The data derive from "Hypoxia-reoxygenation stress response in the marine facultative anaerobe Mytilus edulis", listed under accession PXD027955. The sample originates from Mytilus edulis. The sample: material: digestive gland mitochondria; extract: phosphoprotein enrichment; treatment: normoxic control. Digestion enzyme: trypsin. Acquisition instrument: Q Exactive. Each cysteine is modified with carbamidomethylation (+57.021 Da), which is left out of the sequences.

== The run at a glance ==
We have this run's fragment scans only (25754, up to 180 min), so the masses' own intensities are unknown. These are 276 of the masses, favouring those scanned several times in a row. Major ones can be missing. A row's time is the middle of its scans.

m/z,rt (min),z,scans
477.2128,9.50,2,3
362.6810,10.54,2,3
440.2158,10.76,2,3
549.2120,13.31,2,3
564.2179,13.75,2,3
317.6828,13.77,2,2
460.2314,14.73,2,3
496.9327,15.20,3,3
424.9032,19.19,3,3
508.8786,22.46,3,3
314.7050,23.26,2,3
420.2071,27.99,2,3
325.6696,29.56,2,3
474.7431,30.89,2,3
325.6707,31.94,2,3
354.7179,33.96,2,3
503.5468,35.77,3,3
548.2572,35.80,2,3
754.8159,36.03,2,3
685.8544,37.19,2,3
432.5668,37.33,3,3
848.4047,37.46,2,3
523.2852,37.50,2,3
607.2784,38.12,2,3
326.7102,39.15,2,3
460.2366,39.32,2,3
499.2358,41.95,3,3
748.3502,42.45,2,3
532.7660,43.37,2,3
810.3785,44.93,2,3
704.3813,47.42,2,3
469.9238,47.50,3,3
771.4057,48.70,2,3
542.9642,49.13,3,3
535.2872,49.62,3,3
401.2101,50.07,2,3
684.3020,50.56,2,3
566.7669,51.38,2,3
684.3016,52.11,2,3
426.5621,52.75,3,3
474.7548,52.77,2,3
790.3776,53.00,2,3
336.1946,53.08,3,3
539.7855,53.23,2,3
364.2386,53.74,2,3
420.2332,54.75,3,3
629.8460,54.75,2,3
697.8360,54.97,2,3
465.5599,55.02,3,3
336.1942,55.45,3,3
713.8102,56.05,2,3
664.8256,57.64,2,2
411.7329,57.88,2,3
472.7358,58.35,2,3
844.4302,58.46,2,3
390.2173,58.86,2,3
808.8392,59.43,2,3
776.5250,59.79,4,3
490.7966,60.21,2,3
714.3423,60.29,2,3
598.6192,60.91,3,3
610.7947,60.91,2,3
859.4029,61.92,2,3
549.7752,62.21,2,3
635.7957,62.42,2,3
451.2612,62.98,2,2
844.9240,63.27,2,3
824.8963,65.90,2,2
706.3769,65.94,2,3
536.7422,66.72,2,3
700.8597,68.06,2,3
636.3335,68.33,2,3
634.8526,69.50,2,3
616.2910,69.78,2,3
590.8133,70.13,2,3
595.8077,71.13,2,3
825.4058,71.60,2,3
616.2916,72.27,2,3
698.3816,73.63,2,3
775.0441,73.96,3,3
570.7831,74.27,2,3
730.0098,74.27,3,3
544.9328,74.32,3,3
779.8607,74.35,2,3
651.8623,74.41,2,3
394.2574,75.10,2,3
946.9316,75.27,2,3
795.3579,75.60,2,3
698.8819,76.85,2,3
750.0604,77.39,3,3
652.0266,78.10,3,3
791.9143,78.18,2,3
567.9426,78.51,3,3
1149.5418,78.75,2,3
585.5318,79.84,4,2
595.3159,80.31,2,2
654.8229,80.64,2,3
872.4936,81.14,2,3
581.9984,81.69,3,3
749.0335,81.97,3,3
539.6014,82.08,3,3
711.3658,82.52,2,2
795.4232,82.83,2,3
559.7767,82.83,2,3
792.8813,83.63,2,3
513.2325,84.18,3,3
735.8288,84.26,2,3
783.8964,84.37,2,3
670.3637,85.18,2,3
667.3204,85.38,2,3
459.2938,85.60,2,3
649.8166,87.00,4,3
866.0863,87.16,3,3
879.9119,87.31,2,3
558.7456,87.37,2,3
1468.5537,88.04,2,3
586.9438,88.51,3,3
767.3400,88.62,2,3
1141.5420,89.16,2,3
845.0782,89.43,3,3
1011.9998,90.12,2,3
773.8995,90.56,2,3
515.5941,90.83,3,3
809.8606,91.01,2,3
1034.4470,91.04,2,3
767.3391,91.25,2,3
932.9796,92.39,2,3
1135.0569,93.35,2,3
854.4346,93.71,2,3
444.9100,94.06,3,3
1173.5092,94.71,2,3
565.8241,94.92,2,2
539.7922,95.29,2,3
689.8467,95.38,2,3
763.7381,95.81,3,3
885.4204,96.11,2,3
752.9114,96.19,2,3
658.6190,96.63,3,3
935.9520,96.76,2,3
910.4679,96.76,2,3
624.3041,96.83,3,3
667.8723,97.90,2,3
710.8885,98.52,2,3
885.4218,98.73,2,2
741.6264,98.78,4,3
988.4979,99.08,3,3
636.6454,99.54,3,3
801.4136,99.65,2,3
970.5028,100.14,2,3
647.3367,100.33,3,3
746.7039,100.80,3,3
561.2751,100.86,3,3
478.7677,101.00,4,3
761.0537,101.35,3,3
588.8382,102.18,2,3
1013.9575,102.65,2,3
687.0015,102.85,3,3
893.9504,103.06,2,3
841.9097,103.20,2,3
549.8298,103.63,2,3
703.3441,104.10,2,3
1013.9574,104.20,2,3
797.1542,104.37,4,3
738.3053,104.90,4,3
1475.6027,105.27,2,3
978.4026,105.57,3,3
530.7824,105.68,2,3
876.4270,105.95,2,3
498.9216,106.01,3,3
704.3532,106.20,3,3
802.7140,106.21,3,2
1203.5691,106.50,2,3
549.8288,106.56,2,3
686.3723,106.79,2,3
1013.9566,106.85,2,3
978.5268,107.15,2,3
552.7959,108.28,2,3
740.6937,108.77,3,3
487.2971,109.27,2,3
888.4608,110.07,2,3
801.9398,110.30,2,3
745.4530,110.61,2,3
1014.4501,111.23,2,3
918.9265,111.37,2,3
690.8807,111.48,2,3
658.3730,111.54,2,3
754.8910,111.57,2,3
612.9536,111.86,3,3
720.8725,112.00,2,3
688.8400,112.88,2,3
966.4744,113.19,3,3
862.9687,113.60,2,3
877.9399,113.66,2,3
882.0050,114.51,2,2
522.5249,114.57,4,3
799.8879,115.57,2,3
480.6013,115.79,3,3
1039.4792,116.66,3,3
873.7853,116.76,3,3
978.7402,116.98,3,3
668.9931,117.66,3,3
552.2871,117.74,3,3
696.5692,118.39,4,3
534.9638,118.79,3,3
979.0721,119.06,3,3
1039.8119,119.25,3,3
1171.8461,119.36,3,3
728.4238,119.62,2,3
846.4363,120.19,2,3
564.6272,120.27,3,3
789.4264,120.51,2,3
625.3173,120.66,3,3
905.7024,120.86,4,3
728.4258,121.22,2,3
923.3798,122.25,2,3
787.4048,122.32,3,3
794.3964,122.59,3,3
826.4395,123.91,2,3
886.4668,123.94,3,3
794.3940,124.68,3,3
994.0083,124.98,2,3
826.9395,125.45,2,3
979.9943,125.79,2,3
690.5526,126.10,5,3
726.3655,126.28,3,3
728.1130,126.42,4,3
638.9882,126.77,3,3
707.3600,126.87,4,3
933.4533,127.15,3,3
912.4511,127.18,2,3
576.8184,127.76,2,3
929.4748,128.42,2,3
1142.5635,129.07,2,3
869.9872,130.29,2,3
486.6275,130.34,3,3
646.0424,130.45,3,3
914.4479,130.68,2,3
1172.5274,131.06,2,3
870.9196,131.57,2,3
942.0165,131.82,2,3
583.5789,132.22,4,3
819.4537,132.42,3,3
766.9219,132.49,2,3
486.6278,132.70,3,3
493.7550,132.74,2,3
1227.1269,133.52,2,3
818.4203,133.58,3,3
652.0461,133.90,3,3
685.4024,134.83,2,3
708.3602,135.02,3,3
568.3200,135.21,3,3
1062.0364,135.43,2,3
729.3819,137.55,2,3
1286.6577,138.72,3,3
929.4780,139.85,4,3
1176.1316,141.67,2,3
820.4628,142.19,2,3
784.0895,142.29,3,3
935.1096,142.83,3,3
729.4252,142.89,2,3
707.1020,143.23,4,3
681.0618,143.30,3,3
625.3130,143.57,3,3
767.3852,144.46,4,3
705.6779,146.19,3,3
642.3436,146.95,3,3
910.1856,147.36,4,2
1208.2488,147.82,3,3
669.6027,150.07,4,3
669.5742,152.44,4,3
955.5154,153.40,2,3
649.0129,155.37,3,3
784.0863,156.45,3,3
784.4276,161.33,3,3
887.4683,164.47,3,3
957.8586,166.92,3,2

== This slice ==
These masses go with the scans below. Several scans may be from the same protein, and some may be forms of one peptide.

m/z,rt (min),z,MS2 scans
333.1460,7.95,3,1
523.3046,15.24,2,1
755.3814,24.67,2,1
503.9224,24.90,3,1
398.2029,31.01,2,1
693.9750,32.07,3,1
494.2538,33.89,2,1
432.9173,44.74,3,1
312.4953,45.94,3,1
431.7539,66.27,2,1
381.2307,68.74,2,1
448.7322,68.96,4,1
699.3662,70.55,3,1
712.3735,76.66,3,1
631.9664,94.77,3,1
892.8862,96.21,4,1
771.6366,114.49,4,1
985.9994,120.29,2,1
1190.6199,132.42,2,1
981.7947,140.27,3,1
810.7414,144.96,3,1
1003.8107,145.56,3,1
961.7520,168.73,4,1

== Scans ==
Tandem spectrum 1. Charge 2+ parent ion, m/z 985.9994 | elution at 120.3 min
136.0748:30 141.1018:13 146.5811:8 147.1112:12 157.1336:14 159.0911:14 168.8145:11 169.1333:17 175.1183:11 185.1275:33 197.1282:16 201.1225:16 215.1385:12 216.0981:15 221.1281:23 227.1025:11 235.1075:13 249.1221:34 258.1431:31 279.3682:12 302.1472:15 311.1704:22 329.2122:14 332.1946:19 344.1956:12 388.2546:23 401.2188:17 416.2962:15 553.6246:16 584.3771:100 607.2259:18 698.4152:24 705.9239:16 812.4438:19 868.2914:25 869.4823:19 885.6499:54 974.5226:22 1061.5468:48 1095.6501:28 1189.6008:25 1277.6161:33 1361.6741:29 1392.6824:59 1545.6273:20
Peak identities:
- y1, 147.11
- y3, 388.25
- y5, 584.38
- y6, 698.42
- y8, 974.52
- y9, 1061.55
- y11, 1277.62
- b2, 185.13
- b3, 332.19
- y2-NH3, 258.14
- a2, 157.13
- NPV internal, 311.17
Proposed sequence: LAFTFNSESFENPVLQK, confident
Source protein: XRCC6 (MEDL_9373, A0A8S3QCH0)

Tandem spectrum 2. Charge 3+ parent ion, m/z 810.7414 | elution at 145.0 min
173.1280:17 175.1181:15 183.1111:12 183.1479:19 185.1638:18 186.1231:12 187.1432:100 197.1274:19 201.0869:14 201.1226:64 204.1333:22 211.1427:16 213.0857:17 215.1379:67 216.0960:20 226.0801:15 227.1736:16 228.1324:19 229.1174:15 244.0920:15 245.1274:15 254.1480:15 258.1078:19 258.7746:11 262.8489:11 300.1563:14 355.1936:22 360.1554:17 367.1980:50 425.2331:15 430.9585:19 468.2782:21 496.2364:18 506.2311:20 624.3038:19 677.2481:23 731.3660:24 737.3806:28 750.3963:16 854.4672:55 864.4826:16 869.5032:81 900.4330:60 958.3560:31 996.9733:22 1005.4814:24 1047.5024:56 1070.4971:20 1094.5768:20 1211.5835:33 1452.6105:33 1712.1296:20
Peak identities: none
Proposed sequence: unknown

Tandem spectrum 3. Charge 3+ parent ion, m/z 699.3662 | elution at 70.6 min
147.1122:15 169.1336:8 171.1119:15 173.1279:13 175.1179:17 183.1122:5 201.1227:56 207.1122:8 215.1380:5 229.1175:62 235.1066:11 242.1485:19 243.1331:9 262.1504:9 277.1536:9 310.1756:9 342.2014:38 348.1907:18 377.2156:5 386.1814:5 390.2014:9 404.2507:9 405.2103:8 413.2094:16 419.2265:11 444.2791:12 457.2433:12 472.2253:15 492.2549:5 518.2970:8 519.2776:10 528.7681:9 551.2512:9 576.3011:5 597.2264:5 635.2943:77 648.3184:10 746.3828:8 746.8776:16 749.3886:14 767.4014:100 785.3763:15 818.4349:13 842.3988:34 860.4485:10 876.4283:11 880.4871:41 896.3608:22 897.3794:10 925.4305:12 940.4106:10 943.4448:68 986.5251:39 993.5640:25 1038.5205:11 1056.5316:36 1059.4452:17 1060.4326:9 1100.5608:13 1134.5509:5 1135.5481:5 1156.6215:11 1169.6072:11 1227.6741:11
Peak identities: none
Proposed sequence: unidentified

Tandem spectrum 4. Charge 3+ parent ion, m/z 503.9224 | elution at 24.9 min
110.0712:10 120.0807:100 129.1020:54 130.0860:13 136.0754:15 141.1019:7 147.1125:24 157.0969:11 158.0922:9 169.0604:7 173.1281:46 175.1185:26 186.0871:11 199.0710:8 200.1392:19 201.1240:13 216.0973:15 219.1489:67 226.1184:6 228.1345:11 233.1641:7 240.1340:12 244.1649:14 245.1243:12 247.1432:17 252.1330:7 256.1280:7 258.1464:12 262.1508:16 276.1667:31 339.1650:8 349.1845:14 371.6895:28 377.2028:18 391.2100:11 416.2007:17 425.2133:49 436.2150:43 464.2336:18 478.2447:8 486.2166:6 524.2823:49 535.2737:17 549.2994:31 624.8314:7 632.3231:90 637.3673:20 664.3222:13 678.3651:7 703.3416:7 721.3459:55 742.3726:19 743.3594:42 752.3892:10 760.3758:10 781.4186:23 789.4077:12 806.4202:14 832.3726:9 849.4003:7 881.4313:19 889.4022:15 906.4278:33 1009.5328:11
Peak identities:
- y1, 175.12
- y2, 262.15
- y3, 425.21
- y4, 524.28
- y5, 637.37
- y6, 752.39
- y7, 881.43
- y8, 1009.53
- y1-NH3, 158.09
- y2-NH3, 245.12
- y10-H2O++, 624.83
- a2, 216.10
- immonium Y, 136.08
Proposed sequence: NEEKKEDIVYSR, confident
Source protein: Anoctamin (MEDL_32755, A0A8S3SME7)

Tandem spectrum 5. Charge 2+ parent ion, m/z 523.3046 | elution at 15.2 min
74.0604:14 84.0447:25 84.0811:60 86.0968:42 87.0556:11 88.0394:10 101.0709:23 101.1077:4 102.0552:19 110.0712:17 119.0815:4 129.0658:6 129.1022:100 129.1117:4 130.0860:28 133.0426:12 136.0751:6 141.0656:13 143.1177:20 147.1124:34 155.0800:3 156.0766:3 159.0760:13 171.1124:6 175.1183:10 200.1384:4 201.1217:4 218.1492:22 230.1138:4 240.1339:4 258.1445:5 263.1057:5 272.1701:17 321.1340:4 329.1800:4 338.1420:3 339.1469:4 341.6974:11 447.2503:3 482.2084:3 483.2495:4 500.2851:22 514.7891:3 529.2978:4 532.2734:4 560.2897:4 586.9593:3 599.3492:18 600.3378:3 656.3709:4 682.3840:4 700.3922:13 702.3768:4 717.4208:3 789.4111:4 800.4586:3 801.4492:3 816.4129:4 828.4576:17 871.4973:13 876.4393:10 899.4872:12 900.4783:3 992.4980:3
Peak identities:
- y1, 147.11
- y2, 218.15
- y4, 447.25
- b4, 500.29
- b5, 599.35
- b6, 700.39
- b7, 828.46
- b8, 899.49
- y1-H2O, 129.10
- y1-NH3, 130.09
- y2-H2O, 200.14
- y2-NH3, 201.12
- y3-NH3, 329.18
- y5-NH3, 529.30
- y8-H2O, 871.50
- b4-NH3, 483.25
- b6-H2O, 682.38
- b6-H2O++, 341.70
- a1, 129.11
- a7, 800.46
- parent-NH3++, 514.79
- immonium T, 74.06
- immonium E-H2O, 84.04
- immonium K-NH3, 84.08
- immonium L/I, 86.10
- immonium Q, 101.07
- immonium K, 101.11
- immonium E, 102.06
Proposed sequence: RTIEVTQAK, confident
Source protein: C2 domain-containing protein (MEDL_63189, A0A8S3V1I7)

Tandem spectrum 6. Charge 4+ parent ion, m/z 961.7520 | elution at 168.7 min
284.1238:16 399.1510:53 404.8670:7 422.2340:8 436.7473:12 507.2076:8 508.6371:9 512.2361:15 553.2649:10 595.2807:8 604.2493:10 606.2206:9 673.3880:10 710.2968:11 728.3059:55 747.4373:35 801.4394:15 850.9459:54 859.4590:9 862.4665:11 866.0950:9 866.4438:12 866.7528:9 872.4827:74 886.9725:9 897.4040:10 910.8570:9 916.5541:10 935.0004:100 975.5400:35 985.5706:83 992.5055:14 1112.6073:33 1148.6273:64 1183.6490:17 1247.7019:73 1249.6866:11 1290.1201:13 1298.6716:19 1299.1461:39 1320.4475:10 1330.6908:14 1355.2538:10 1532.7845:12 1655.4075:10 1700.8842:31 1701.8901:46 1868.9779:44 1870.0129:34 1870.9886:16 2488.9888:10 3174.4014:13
Peak identities: none
Proposed sequence: no peptide assigned
Several fragments fit a peptide of similar m/z: KGSITSVQAIYVPADDLTDPAPATTFAHLDATTVLSR, charge 4, m/z 961.50; its peaks: b7 673.39, y7 747.44, y8 862.47, b9 872.48, b10 985.57, y10 1112.61, b11 1148.63, y11 1183.65, b12 1247.70, y18 1868.98

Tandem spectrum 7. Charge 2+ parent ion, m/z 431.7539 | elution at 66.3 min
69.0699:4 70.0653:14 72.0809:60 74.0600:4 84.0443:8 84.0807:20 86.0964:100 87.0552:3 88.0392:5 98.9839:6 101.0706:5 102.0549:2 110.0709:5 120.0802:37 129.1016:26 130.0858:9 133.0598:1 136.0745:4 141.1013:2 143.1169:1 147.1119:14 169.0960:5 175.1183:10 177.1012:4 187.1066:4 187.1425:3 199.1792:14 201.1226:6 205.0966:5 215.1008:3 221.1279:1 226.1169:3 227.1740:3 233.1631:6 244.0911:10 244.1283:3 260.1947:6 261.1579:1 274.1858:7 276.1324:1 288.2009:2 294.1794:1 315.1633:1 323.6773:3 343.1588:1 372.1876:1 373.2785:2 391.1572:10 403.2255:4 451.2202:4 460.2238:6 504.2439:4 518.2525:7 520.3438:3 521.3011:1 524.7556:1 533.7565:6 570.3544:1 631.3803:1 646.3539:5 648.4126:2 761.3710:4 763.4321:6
Peak identities:
- y1, 147.11
- y2, 260.19
- y3, 373.28
- y4, 520.34
- y6, 763.43
- b2, 215.10
- b3, 343.16
- y1-H2O, 129.10
- y1-NH3, 130.09
- y5-NH3, 631.38
- a2, 187.11
- a3, 315.16
- II-CO internal, 199.18
- II internal, 227.17
- FI-CO internal, 233.16
- DQ internal, 244.09
- FI internal, 261.16
- QF internal, 276.13
- DQF internal, 391.16
- DQFI internal, 504.24
- immonium V, 72.08
- immonium Q-NH3, 84.04
- immonium K-NH3, 84.08
- immonium L/I, 86.10
- immonium D, 88.04
- immonium Q, 101.07
- immonium F, 120.08
Proposed sequence: VDQFIIK, confident
Source protein: Anoctamin (MEDL_32755, A0A8S3SME7)

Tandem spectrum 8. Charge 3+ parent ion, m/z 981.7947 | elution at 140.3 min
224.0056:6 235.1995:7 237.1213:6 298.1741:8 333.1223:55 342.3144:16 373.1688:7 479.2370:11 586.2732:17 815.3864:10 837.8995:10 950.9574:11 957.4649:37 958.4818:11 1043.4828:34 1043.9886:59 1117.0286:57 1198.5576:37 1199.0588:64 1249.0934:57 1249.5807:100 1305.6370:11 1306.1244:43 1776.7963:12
Peak identities:
- y5, 586.27
- y8, 957.46
- y8++, 479.24
- y16++, 950.96
- y18++, 1043.48
- y19++, 1117.03
- y20++, 1198.56
- y21++, 1249.09
- y22++, 1305.64
- b3, 333.12
- y18++ 13C, 1043.99
- y20++ 13C, 1199.06
Proposed sequence: NAM(ox)ITYFGQQVVEEIMDSQRPGCPR via the M+1 peak, fairly confident
Source protein: DUOX (MEDL_49122, A0A8S3TSJ0)

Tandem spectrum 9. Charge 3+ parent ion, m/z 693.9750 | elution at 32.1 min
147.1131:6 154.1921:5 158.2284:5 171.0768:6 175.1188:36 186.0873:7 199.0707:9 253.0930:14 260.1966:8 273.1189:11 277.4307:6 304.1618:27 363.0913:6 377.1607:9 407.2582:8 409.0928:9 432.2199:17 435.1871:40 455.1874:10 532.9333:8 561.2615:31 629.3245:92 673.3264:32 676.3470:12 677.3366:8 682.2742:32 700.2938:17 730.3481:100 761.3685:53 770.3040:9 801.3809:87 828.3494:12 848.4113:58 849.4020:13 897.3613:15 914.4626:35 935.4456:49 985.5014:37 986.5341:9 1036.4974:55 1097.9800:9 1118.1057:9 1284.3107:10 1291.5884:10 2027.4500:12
Peak identities:
- y1, 175.12
- y2, 304.16
- y3, 432.22
- y4, 561.26
- y7, 848.41
- y8, 935.45
- y9, 1036.50
- b2, 253.09
- b4, 455.19
- b7, 700.29
- b9, 828.35
- y12-H2O, 1291.59
- b7-H2O, 682.27
- b8-H2O++, 377.16
- b10-H2O, 897.36
Proposed sequence: HDTTSGTAGSETSSSIEQER, confident
Source protein: SBF1_2 (MEDL_7400, A0A8S3QBV3)

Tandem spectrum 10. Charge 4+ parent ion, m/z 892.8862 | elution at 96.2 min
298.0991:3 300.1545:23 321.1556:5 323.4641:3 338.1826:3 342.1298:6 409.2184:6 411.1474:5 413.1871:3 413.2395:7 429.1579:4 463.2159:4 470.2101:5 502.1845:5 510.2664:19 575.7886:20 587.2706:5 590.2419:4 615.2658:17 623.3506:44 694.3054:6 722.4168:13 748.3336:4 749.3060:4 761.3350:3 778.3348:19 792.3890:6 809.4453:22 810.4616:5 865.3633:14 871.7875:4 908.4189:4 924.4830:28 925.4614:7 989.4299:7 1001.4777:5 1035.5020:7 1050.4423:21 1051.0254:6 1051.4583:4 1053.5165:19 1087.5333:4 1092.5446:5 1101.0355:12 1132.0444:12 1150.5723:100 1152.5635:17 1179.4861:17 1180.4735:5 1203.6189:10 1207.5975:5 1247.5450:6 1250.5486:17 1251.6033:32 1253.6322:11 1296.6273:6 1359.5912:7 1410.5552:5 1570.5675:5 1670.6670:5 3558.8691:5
Peak identities:
- y2, 338.18
- y3, 409.22
- y4, 510.27
- y5, 623.35
- y6, 722.42
- y7, 809.45
- y8, 924.48
- y9, 1053.52
- y10, 1150.57
- y10++, 575.79
- y11, 1251.60
- b4, 502.18
- b5, 615.27
- b6, 778.33
- b7, 865.36
- b9, 1050.44
- b10, 1179.49
- b10++, 590.24
- b12, 1410.56
- b13, 1570.57
- y2-NH3, 321.16
- y9-H2O, 1035.50
- a5, 587.27
- PED internal, 342.13
- PEDS internal, 429.16
Proposed sequence: GFCHLYSGQEACCVGM(ox)ENSITPEDSVITAYR via the M+1 peak, leaning; else GFCHLYSGQEACCVGM(ox)EN(deam)SITPEDSVITAYR, doubtful
Source protein: Pyruvate dehydrogenase E1 component subunit alpha (MEDL_43508, A0A8S3THU1)

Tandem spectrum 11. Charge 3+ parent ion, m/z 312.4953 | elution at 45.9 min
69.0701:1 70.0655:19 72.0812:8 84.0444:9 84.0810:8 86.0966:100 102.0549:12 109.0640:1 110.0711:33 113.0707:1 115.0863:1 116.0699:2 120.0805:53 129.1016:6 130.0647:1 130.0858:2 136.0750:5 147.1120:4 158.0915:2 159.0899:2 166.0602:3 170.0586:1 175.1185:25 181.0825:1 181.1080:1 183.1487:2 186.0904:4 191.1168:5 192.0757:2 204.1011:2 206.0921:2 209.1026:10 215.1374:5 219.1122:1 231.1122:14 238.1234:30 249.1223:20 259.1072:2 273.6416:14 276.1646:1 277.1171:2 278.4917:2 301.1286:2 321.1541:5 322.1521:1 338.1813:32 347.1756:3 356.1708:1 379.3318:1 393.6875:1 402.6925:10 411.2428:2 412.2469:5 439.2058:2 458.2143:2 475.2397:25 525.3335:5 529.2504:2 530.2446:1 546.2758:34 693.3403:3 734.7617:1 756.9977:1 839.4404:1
Peak identities:
- y1, 175.12
- y2, 338.18
- y3, 475.24
- y3++, 238.12
- y4, 546.28
- y4++, 273.64
- y5, 693.34
- y5++, 347.18
- y1-NH3, 158.09
- y2-NH3, 321.15
- y3-NH3, 458.21
- y4-NH3, 529.25
- y6-H2O++, 402.69
- a2, 215.14
- AH-CO internal, 181.11
- FA-CO internal, 191.12
- AH internal, 209.10
- FA internal, 219.11
- EF-CO internal, 249.12
- EF-H2O internal, 259.11
- EF internal, 277.12
- HY internal, 301.13
- FAH internal, 356.17
- immonium E-H2O, 84.04
- immonium L/I, 86.10
- immonium E, 102.05
- immonium H, 110.07
- immonium F, 120.08
- immonium Y, 136.08
Proposed sequence: LEFAHYR, confident
Source protein: procollagen-proline 4-dioxygenase (MEDL_30226, A0A8S3S615)

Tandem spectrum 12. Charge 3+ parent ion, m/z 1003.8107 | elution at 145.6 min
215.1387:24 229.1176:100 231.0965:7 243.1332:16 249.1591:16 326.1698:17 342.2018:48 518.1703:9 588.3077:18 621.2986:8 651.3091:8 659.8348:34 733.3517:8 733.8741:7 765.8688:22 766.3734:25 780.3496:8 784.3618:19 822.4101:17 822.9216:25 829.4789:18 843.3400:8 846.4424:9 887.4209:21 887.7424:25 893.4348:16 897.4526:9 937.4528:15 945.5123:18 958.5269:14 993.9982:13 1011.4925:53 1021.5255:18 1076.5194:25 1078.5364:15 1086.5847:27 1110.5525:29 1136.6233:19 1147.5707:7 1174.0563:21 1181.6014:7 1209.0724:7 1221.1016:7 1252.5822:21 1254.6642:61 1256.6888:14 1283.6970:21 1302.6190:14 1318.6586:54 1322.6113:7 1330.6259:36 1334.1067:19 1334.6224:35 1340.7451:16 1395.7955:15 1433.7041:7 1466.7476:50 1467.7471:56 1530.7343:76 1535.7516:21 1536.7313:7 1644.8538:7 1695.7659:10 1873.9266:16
Peak identities:
- y5, 651.31
- y6, 780.35
- y7, 893.43
- y8, 1021.53
- y11, 1318.66
- y11++, 659.83
- y12, 1433.70
- y13, 1530.73
- y13++, 765.87
- y14++, 822.41
- y16, 1873.93
- y16++, 937.45
- y17++, 994.00
- y21++, 1209.07
- y22++, 1252.58
- y23++, 1334.11
- b2, 229.12
- b3, 342.20
- y11-CH4SO, 1254.66
- y13-CH4SO, 1466.75
- y13-CH4SO++, 733.87
- LPD internal, 326.17
- y13++ 13C, 766.37
- y13-CH4SO 13C, 1467.75
Proposed sequence: DLLYSADDEITELPDPAEKLEELM(ox)SR via the M+1 peak, confident
Source protein: XRCC6 (MEDL_9373, A0A8S3QCH0)

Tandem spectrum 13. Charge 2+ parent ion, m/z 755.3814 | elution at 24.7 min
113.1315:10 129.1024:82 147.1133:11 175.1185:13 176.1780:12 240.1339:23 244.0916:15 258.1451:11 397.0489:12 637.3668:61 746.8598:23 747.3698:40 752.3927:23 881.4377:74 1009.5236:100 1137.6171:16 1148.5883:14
Same neutral mass as scan 4, in a different charge state and at about the same time. The peaks in common include scan 4's y1, y5, y6, y7 and y8.
Peak identities:
- y1, 175.12
- y5, 637.37
- y6, 752.39
- y7, 881.44
- y8, 1009.52
- y9, 1137.62
- b2, 244.09
- parent-NH3++, 746.86
- EK-H2O internal, 240.13
- EK internal, 258.15
Proposed sequence: NEEKKEDIVYSR, confident
Source protein: Anoctamin (MEDL_32755, A0A8S3SME7)

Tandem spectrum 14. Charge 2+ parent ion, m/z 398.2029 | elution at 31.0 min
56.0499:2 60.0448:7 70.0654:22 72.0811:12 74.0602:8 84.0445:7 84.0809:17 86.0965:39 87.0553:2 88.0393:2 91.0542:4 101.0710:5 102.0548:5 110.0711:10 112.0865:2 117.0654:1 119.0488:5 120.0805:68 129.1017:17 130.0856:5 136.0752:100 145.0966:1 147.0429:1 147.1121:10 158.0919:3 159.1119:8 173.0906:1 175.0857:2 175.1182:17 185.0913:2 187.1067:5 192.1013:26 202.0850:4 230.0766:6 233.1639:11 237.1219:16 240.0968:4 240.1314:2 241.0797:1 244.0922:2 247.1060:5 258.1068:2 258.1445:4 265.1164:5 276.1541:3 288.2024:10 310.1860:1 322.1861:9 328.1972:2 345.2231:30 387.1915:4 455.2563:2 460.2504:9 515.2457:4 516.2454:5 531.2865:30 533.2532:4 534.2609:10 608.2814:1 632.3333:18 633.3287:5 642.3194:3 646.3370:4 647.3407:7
Peak identities:
- y1, 175.12
- y2, 288.20
- y3, 345.22
- y4, 460.25
- y5, 531.29
- y6, 632.33
- b2, 265.12
- y1-NH3, 158.09
- y3-NH3, 328.20
- b2-H2O, 247.11
- a2, 237.12
- TA-CO internal, 145.10
- TA internal, 173.09
- ADG internal, 244.09
- immonium T, 74.06
- immonium L/I, 86.10
- immonium D, 88.04
- immonium R-NH3, 112.09
- immonium Y, 136.08
Proposed sequence: YTADGLR, confident
Source protein: Methionine--tRNA ligase, mitochondrial (MEDL_61552, A0A8S3V6V6)

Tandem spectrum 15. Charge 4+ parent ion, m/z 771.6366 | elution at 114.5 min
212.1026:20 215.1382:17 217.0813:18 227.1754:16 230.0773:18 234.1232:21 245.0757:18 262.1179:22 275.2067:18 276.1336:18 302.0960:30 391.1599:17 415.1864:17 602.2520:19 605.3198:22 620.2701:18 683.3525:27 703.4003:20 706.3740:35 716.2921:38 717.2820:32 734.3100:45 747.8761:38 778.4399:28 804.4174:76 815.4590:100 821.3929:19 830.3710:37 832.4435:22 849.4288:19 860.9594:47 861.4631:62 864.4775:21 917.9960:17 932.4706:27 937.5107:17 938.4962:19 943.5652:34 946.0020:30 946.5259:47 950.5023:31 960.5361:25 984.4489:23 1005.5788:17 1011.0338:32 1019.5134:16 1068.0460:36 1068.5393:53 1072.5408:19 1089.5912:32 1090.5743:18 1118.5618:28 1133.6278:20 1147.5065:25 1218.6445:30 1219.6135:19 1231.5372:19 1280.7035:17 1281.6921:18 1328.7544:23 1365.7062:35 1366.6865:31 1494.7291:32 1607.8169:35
Peak identities:
- y2, 275.21
- y6, 703.40
- y7, 832.44
- y8, 960.54
- y9, 1089.59
- y10, 1218.64
- y11, 1365.71
- y11++, 683.35
- y12, 1494.73
- y12++, 747.88
- y13, 1607.82
- y13++, 804.42
- y14++, 860.96
- y16++, 946.00
- y18++, 1068.05
- y19++, 1118.56
- b5, 620.27
- b6, 734.31
- y16-NH3++, 937.51
- b2-H2O, 212.10
- b5-H2O, 602.25
- b6-H2O, 716.29
- b6-NH3, 717.28
- b7-NH3, 830.37
- b11-H2O, 1231.54
- LT internal, 215.14
- TD internal, 217.08
- LI internal, 227.18
- DN internal, 230.08
- DE internal, 245.08
- FQ internal, 276.13
- DEG internal, 302.10
- FQD internal, 391.16
- y14++ 13C, 861.46
- y18++ 13C, 1068.54
Proposed sequence: QTFQDNLTDEGLILEFEEKENSINKK via the M+1 peak, confident
Source protein: Anoctamin (MEDL_32755, A0A8S3SME7)

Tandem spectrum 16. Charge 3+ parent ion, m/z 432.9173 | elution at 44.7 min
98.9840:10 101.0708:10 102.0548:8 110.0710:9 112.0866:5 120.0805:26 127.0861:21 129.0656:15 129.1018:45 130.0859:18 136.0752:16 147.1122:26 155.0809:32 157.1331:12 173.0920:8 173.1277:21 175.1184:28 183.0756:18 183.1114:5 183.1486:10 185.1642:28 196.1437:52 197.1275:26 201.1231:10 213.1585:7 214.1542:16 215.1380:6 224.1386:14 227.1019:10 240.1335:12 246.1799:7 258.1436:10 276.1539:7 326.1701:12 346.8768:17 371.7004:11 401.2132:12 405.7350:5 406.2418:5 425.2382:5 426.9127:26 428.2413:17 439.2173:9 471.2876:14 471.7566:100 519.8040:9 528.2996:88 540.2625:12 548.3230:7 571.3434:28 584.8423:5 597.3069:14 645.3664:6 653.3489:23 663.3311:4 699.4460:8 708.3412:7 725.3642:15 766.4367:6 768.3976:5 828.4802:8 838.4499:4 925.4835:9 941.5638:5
Peak identities:
- y1, 175.12
- y3, 401.21
- y6++, 371.70
- y7++, 428.24
- y8++, 471.76
- y9++, 528.30
- y10++, 584.84
- y5-NH3, 597.31
- y6-NH3, 725.36
- y7-NH3, 838.45
- y8-NH3, 925.48
- b2-H2O, 224.14
- b4-NH3, 425.24
- a1, 101.07
- a2, 214.15
- parent-H2O+++, 426.91
- immonium E, 102.05
- immonium R-NH3, 112.09
Proposed sequence: QIISLQGRPER, confident
Source protein: C2 domain-containing protein (MEDL_63189, A0A8S3V1I7)

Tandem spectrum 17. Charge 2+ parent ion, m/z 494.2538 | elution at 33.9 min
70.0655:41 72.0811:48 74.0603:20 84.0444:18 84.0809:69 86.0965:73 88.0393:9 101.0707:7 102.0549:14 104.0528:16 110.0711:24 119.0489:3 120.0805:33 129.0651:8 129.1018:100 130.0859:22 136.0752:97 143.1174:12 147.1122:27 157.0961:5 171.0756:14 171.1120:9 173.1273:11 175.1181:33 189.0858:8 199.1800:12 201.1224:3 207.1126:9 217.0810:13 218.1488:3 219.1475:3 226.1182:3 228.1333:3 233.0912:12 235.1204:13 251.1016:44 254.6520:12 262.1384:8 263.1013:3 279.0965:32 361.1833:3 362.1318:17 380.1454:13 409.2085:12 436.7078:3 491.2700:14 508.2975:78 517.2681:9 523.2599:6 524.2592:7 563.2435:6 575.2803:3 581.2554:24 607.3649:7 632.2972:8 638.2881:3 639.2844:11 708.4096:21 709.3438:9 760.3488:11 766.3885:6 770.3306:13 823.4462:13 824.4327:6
Peak identities: none
Proposed sequence: not identified

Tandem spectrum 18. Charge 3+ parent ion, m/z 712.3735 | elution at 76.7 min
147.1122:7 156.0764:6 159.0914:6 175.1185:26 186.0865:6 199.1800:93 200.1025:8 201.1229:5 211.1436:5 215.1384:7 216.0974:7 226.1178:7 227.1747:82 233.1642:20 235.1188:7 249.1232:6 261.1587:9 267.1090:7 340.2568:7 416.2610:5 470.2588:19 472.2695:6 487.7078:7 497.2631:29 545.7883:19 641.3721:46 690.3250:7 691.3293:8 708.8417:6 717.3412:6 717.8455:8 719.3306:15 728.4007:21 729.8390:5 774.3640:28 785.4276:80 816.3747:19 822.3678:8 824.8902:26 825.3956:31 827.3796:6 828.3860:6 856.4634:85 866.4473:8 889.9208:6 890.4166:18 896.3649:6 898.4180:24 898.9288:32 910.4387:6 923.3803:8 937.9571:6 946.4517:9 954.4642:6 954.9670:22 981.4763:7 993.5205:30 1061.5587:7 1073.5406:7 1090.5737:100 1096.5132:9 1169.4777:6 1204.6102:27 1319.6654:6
Peak identities:
- y1, 175.12
- y3, 416.26
- y5, 641.37
- y6, 728.40
- y7, 785.43
- y8, 856.46
- y9, 993.52
- y9++, 497.26
- y10, 1090.57
- y10++, 545.79
- y11, 1204.61
- y13++, 717.34
- y14++, 774.36
- y15++, 824.89
- y16++, 898.42
- y17++, 954.97
- b2, 227.17
- b3, 340.26
- y10-NH3, 1073.54
- y13-NH3++, 708.84
- y15-NH3++, 816.37
- y16-NH3++, 889.92
- y17-NH3++, 946.45
- a2, 199.18
- TN internal, 216.10
- PQ internal, 226.12
- LF-CO internal, 233.16
- PH internal, 235.12
- FT internal, 249.12
- LF internal, 261.16
- y13++ 13C, 717.85
- y15++ 13C, 825.40
Proposed sequence: ILLFTNNDNPHAGSPQLQR, confident
Source protein: XRCC6 (MEDL_9373, A0A8S3QCH0)

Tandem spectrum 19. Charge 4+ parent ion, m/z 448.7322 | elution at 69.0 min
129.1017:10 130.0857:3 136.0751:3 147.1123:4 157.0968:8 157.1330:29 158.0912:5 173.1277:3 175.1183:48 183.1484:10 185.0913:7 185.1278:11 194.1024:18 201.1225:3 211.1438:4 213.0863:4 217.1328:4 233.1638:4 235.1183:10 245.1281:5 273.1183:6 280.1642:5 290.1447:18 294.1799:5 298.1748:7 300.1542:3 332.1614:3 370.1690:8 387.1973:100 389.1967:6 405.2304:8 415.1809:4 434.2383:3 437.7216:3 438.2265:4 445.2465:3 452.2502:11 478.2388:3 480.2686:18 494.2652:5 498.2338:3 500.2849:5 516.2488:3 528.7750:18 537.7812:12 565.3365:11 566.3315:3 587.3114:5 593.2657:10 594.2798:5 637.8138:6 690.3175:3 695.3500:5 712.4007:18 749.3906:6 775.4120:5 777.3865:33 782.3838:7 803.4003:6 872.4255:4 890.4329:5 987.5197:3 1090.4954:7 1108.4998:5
Peak identities:
- y1, 175.12
- y2, 290.14
- y3, 387.20
- y3++, 194.10
- y4, 500.28
- y5, 587.31
- b2, 185.13
- b3, 300.15
- b4, 415.18
- b7, 777.39
- b7++, 389.20
- b8++, 437.72
- b9, 987.52
- b9++, 494.27
- b10++, 537.78
- y1-NH3, 158.09
- y2-NH3, 273.12
- y3-NH3, 370.17
- b10-H2O++, 528.78
- b12-H2O++, 637.81
- a2, 157.13
- a7, 749.39
- IS-CO internal, 173.13
- PI-CO internal, 183.15
- PD-CO internal, 185.09
- IS internal, 201.12
- PI internal, 211.14
- PD internal, 213.09
- PH internal, 235.12
- PIS-H2O internal, 280.16
- PIS internal, 298.17
- ISM internal, 332.16
- DKPH internal, 478.24
- PISMS internal, 516.25
Proposed sequence: ALDDKPHPISMSLPDR, confident
Source protein: DUOX (MEDL_49122, A0A8S3TSJ0)

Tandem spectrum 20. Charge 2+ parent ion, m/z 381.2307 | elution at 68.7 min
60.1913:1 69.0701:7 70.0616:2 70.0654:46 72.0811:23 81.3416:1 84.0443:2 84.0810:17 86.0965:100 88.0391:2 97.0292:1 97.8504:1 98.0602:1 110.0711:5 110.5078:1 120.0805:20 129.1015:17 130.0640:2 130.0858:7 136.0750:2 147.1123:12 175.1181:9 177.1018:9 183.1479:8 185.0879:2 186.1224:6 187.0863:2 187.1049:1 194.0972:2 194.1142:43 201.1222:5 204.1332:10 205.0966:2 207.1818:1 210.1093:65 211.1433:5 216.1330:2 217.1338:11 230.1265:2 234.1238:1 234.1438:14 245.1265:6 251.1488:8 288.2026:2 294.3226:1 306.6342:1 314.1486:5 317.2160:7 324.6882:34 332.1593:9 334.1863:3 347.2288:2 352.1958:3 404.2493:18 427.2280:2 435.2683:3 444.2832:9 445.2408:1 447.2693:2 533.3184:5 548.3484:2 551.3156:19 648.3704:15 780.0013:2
Peak identities:
- y1, 147.11
- y2, 204.13
- y3, 317.22
- y4, 404.25
- y5, 551.32
- y6, 648.37
- y6++, 324.69
- b2, 211.14
- b4, 445.24
- y1-H2O, 129.10
- y1-NH3, 130.09
- y2-H2O, 186.12
- y2-NH3, 187.10
- y4-NH3++, 194.11
- b4-H2O, 427.23
- a2, 183.15
- SL internal, 201.12
- PF-CO internal, 217.13
- PF internal, 245.13
- PFS-H2O internal, 314.15
- PFS internal, 332.16
- immonium P, 70.07
- immonium K-NH3, 84.08
- immonium L/I, 86.10
- immonium F, 120.08
Proposed sequence: IPFSLGK, confident
Source protein: XRCC6 (MEDL_9373, A0A8S3QCH0)

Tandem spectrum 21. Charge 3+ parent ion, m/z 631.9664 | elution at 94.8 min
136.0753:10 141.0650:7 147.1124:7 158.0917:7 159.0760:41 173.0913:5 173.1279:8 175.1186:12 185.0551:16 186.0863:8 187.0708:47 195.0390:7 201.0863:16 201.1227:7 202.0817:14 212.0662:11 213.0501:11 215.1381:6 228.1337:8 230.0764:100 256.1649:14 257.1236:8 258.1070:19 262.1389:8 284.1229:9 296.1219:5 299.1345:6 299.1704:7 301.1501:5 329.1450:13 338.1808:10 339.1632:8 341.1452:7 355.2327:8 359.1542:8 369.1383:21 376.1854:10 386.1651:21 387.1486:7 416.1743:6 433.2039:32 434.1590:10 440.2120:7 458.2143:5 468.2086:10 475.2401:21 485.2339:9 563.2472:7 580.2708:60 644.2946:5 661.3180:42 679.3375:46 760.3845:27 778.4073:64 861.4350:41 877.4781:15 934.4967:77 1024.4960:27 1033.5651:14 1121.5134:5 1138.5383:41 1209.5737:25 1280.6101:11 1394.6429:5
Peak identities:
- y1, 175.12
- y2, 338.18
- y3, 475.24
- y4, 661.32
- y5, 760.38
- y6, 861.44
- y7, 1024.50
- y8, 1138.54
- y9, 1209.57
- y10, 1280.61
- y11, 1394.64
- b2, 187.07
- b3, 258.11
- b4, 387.15
- y1-NH3, 158.09
- y3-NH3, 458.21
- y4-NH3, 644.29
- y8-NH3, 1121.51
- b4-H2O, 369.14
- a2, 159.08
- a4, 359.15
- NAA internal, 257.12
- LNA internal, 299.17
- immonium Y, 136.08
Proposed sequence: DAAELNAANYTVWHYR, confident
Source protein: Protein farnesyltransferase/geranylgeranyltransferase type-1 subunit alpha (MEDL_57126, A0A8S3UN23)
Apparently also in the isolation window: DNVGVVVFGNDK, charge 2, m/z 631.82; its peaks: y1 147.11, b2 230.08, y2 262.14, b3 329.15, b4 386.17, y4 433.20, b5 485.23, y5 580.27, y6 679.34, y7 778.41, y8 877.48, y9 934.50, y10 1033.57

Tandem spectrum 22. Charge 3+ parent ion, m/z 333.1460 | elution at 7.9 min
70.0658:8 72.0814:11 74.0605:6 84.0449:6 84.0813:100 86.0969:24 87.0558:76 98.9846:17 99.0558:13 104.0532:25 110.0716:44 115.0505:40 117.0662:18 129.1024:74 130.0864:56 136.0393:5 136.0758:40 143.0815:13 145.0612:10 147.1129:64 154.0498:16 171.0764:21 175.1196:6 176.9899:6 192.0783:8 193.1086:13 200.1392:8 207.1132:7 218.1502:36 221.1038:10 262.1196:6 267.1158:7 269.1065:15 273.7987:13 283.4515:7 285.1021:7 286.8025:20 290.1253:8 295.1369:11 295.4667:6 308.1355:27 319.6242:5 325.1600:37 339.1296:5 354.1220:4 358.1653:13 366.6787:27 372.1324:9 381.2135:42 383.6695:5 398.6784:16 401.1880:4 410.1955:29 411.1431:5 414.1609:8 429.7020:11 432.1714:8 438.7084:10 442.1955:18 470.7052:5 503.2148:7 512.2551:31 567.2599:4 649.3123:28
Peak identities:
- y1, 147.11
- y1++, 74.06
- y2, 218.15
- y3, 381.21
- y4, 512.26
- y5, 649.31
- y5++, 325.16
- y6++, 398.68
- y7++, 442.20
- y8++, 470.71
- b2, 115.05
- y1-H2O, 129.10
- y1-NH3, 130.09
- y2-H2O, 200.14
- y6-CH4SO++, 366.68
- y7-CH4SO++, 410.20
- y8-CH4SO++, 438.71
- a2, 87.06
- GS-CO internal, 117.07
- GS internal, 145.06
- HM internal, 269.11
- M(ox)H internal, 285.10
- SM(ox)H-H2O internal, 354.12
- SM(ox)H internal, 372.13
- HMY internal, 432.17
- immonium K-NH3, 84.08
- immonium M, 104.05
- immonium H, 110.07
- immonium Y, 136.08
Proposed sequence: GGSM(ox)HMYAK, confident
Source protein: Pyruvate dehydrogenase E1 component subunit alpha (MEDL_43508, A0A8S3THU1)

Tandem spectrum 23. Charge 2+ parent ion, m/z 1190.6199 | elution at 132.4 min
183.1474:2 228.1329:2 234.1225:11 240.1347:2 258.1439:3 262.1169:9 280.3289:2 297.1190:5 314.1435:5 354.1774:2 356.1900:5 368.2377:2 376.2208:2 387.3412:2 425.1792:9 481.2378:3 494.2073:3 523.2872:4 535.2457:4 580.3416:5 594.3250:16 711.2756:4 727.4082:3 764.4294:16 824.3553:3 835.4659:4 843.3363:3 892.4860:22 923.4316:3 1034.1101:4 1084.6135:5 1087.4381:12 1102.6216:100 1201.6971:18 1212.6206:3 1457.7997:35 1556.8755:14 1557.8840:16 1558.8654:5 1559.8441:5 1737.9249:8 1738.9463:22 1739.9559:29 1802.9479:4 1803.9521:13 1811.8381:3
Peak identities:
- y3, 376.22
- y4, 523.29
- y5, 594.33
- y7, 764.43
- y8, 835.47
- y9, 892.49
- y11, 1102.62
- y12, 1201.70
- y15, 1457.80
- y16, 1556.88
- b2, 262.12
- b3, 425.18
- b7, 711.28
- b8, 824.36
- b9, 923.43
- y2-NH3, 258.14
- y11-H2O, 1084.61
- a2, 234.12
- QV internal, 228.13
- VGAQ internal, 356.19
- y16 13C, 1557.88
Proposed sequence: NFYGGN(deam)GIVGAQVPLGAGIAFTQK, fairly confident
Source protein: Pyruvate dehydrogenase E1 component subunit alpha (MEDL_43508, A0A8S3THU1)

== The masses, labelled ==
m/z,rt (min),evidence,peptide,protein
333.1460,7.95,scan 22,GGSM(ox)HMYAK,Pyruvate dehydrogenase E1 component subunit alpha (A0A8S3THU1)
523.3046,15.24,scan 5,RTIEVTQAK,C2 domain-containing protein (A0A8S3V1I7)
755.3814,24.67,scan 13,NEEKKEDIVYSR,Anoctamin (A0A8S3SME7)
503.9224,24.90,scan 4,NEEKKEDIVYSR,Anoctamin (A0A8S3SME7)
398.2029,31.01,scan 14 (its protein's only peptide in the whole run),YTADGLR,"Methionine--tRNA ligase, mitochondrial (A0A8S3V6V6) (rests on one peptide)"
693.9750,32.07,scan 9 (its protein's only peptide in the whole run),HDTTSGTAGSETSSSIEQER,SBF1_2 (A0A8S3QBV3) (rests on one peptide)
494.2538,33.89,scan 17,no label,-
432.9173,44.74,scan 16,QIISLQGRPER,C2 domain-containing protein (A0A8S3V1I7)
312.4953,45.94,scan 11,LEFAHYR,procollagen-proline 4-dioxygenase (A0A8S3S615)
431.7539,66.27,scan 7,VDQFIIK,Anoctamin (A0A8S3SME7)
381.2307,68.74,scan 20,IPFSLGK,XRCC6 (A0A8S3QCH0)
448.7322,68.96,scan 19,ALDDKPHPISMSLPDR,DUOX (A0A8S3TSJ0)
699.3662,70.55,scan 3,no label,-
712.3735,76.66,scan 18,ILLFTNNDNPHAGSPQLQR,XRCC6 (A0A8S3QCH0)
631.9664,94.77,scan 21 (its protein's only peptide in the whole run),DAAELNAANYTVWHYR,Protein farnesyltransferase/geranylgeranyltransferase type-1 subunit alpha (A0A8S3UN23) (rests on one peptide)
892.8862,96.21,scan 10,GFCHLYSGQEACCVGM(ox)ENSITPEDSVITAYR via the M+1 peak (uncertain),Pyruvate dehydrogenase E1 component subunit alpha (A0A8S3THU1)
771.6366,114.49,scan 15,QTFQDNLTDEGLILEFEEKENSINKK via the M+1 peak,Anoctamin (A0A8S3SME7)
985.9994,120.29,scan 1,LAFTFNSESFENPVLQK,XRCC6 (A0A8S3QCH0)
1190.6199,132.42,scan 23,NFYGGN(deam)GIVGAQVPLGAGIAFTQK,Pyruvate dehydrogenase E1 component subunit alpha (A0A8S3THU1)
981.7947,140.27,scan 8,NAM(ox)ITYFGQQVVEEIMDSQRPGCPR via the M+1 peak,DUOX (A0A8S3TSJ0)
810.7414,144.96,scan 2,no label,-
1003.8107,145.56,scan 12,DLLYSADDEITELPDPAEKLEELM(ox)SR via the M+1 peak,XRCC6 (A0A8S3QCH0)
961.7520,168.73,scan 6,no label,-

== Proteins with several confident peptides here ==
- Scans 1, 12, 18 and 20: 4 peptides of XRCC6 (MEDL_9373, A0A8S3QCH0). These scans cover residues 14-32, 68-93, 107-113 and 284-300 of its 682 residues.
- Scans 4, 7, 13 and 15: 3 peptides of Anoctamin (MEDL_32755, A0A8S3SME7). These scans cover residues 157-182, 255-261 and 641-652 of its 892 residues.
- Scans 5 and 16: 2 peptides of C2 domain-containing protein (MEDL_63189, A0A8S3V1I7). These scans cover residues 712-722 and 765-773 of its 990 residues.
- Scans 8 and 19: 2 peptides of DUOX (MEDL_49122, A0A8S3TSJ0). These scans cover residues 93-117 and 196-211 of its 329 residues.
- Scans 10, 22 and 23: 3 peptides of Pyruvate dehydrogenase E1 component subunit alpha (MEDL_43508, A0A8S3THU1). These scans cover residues 84-114 and 145-177 of its 384 residues.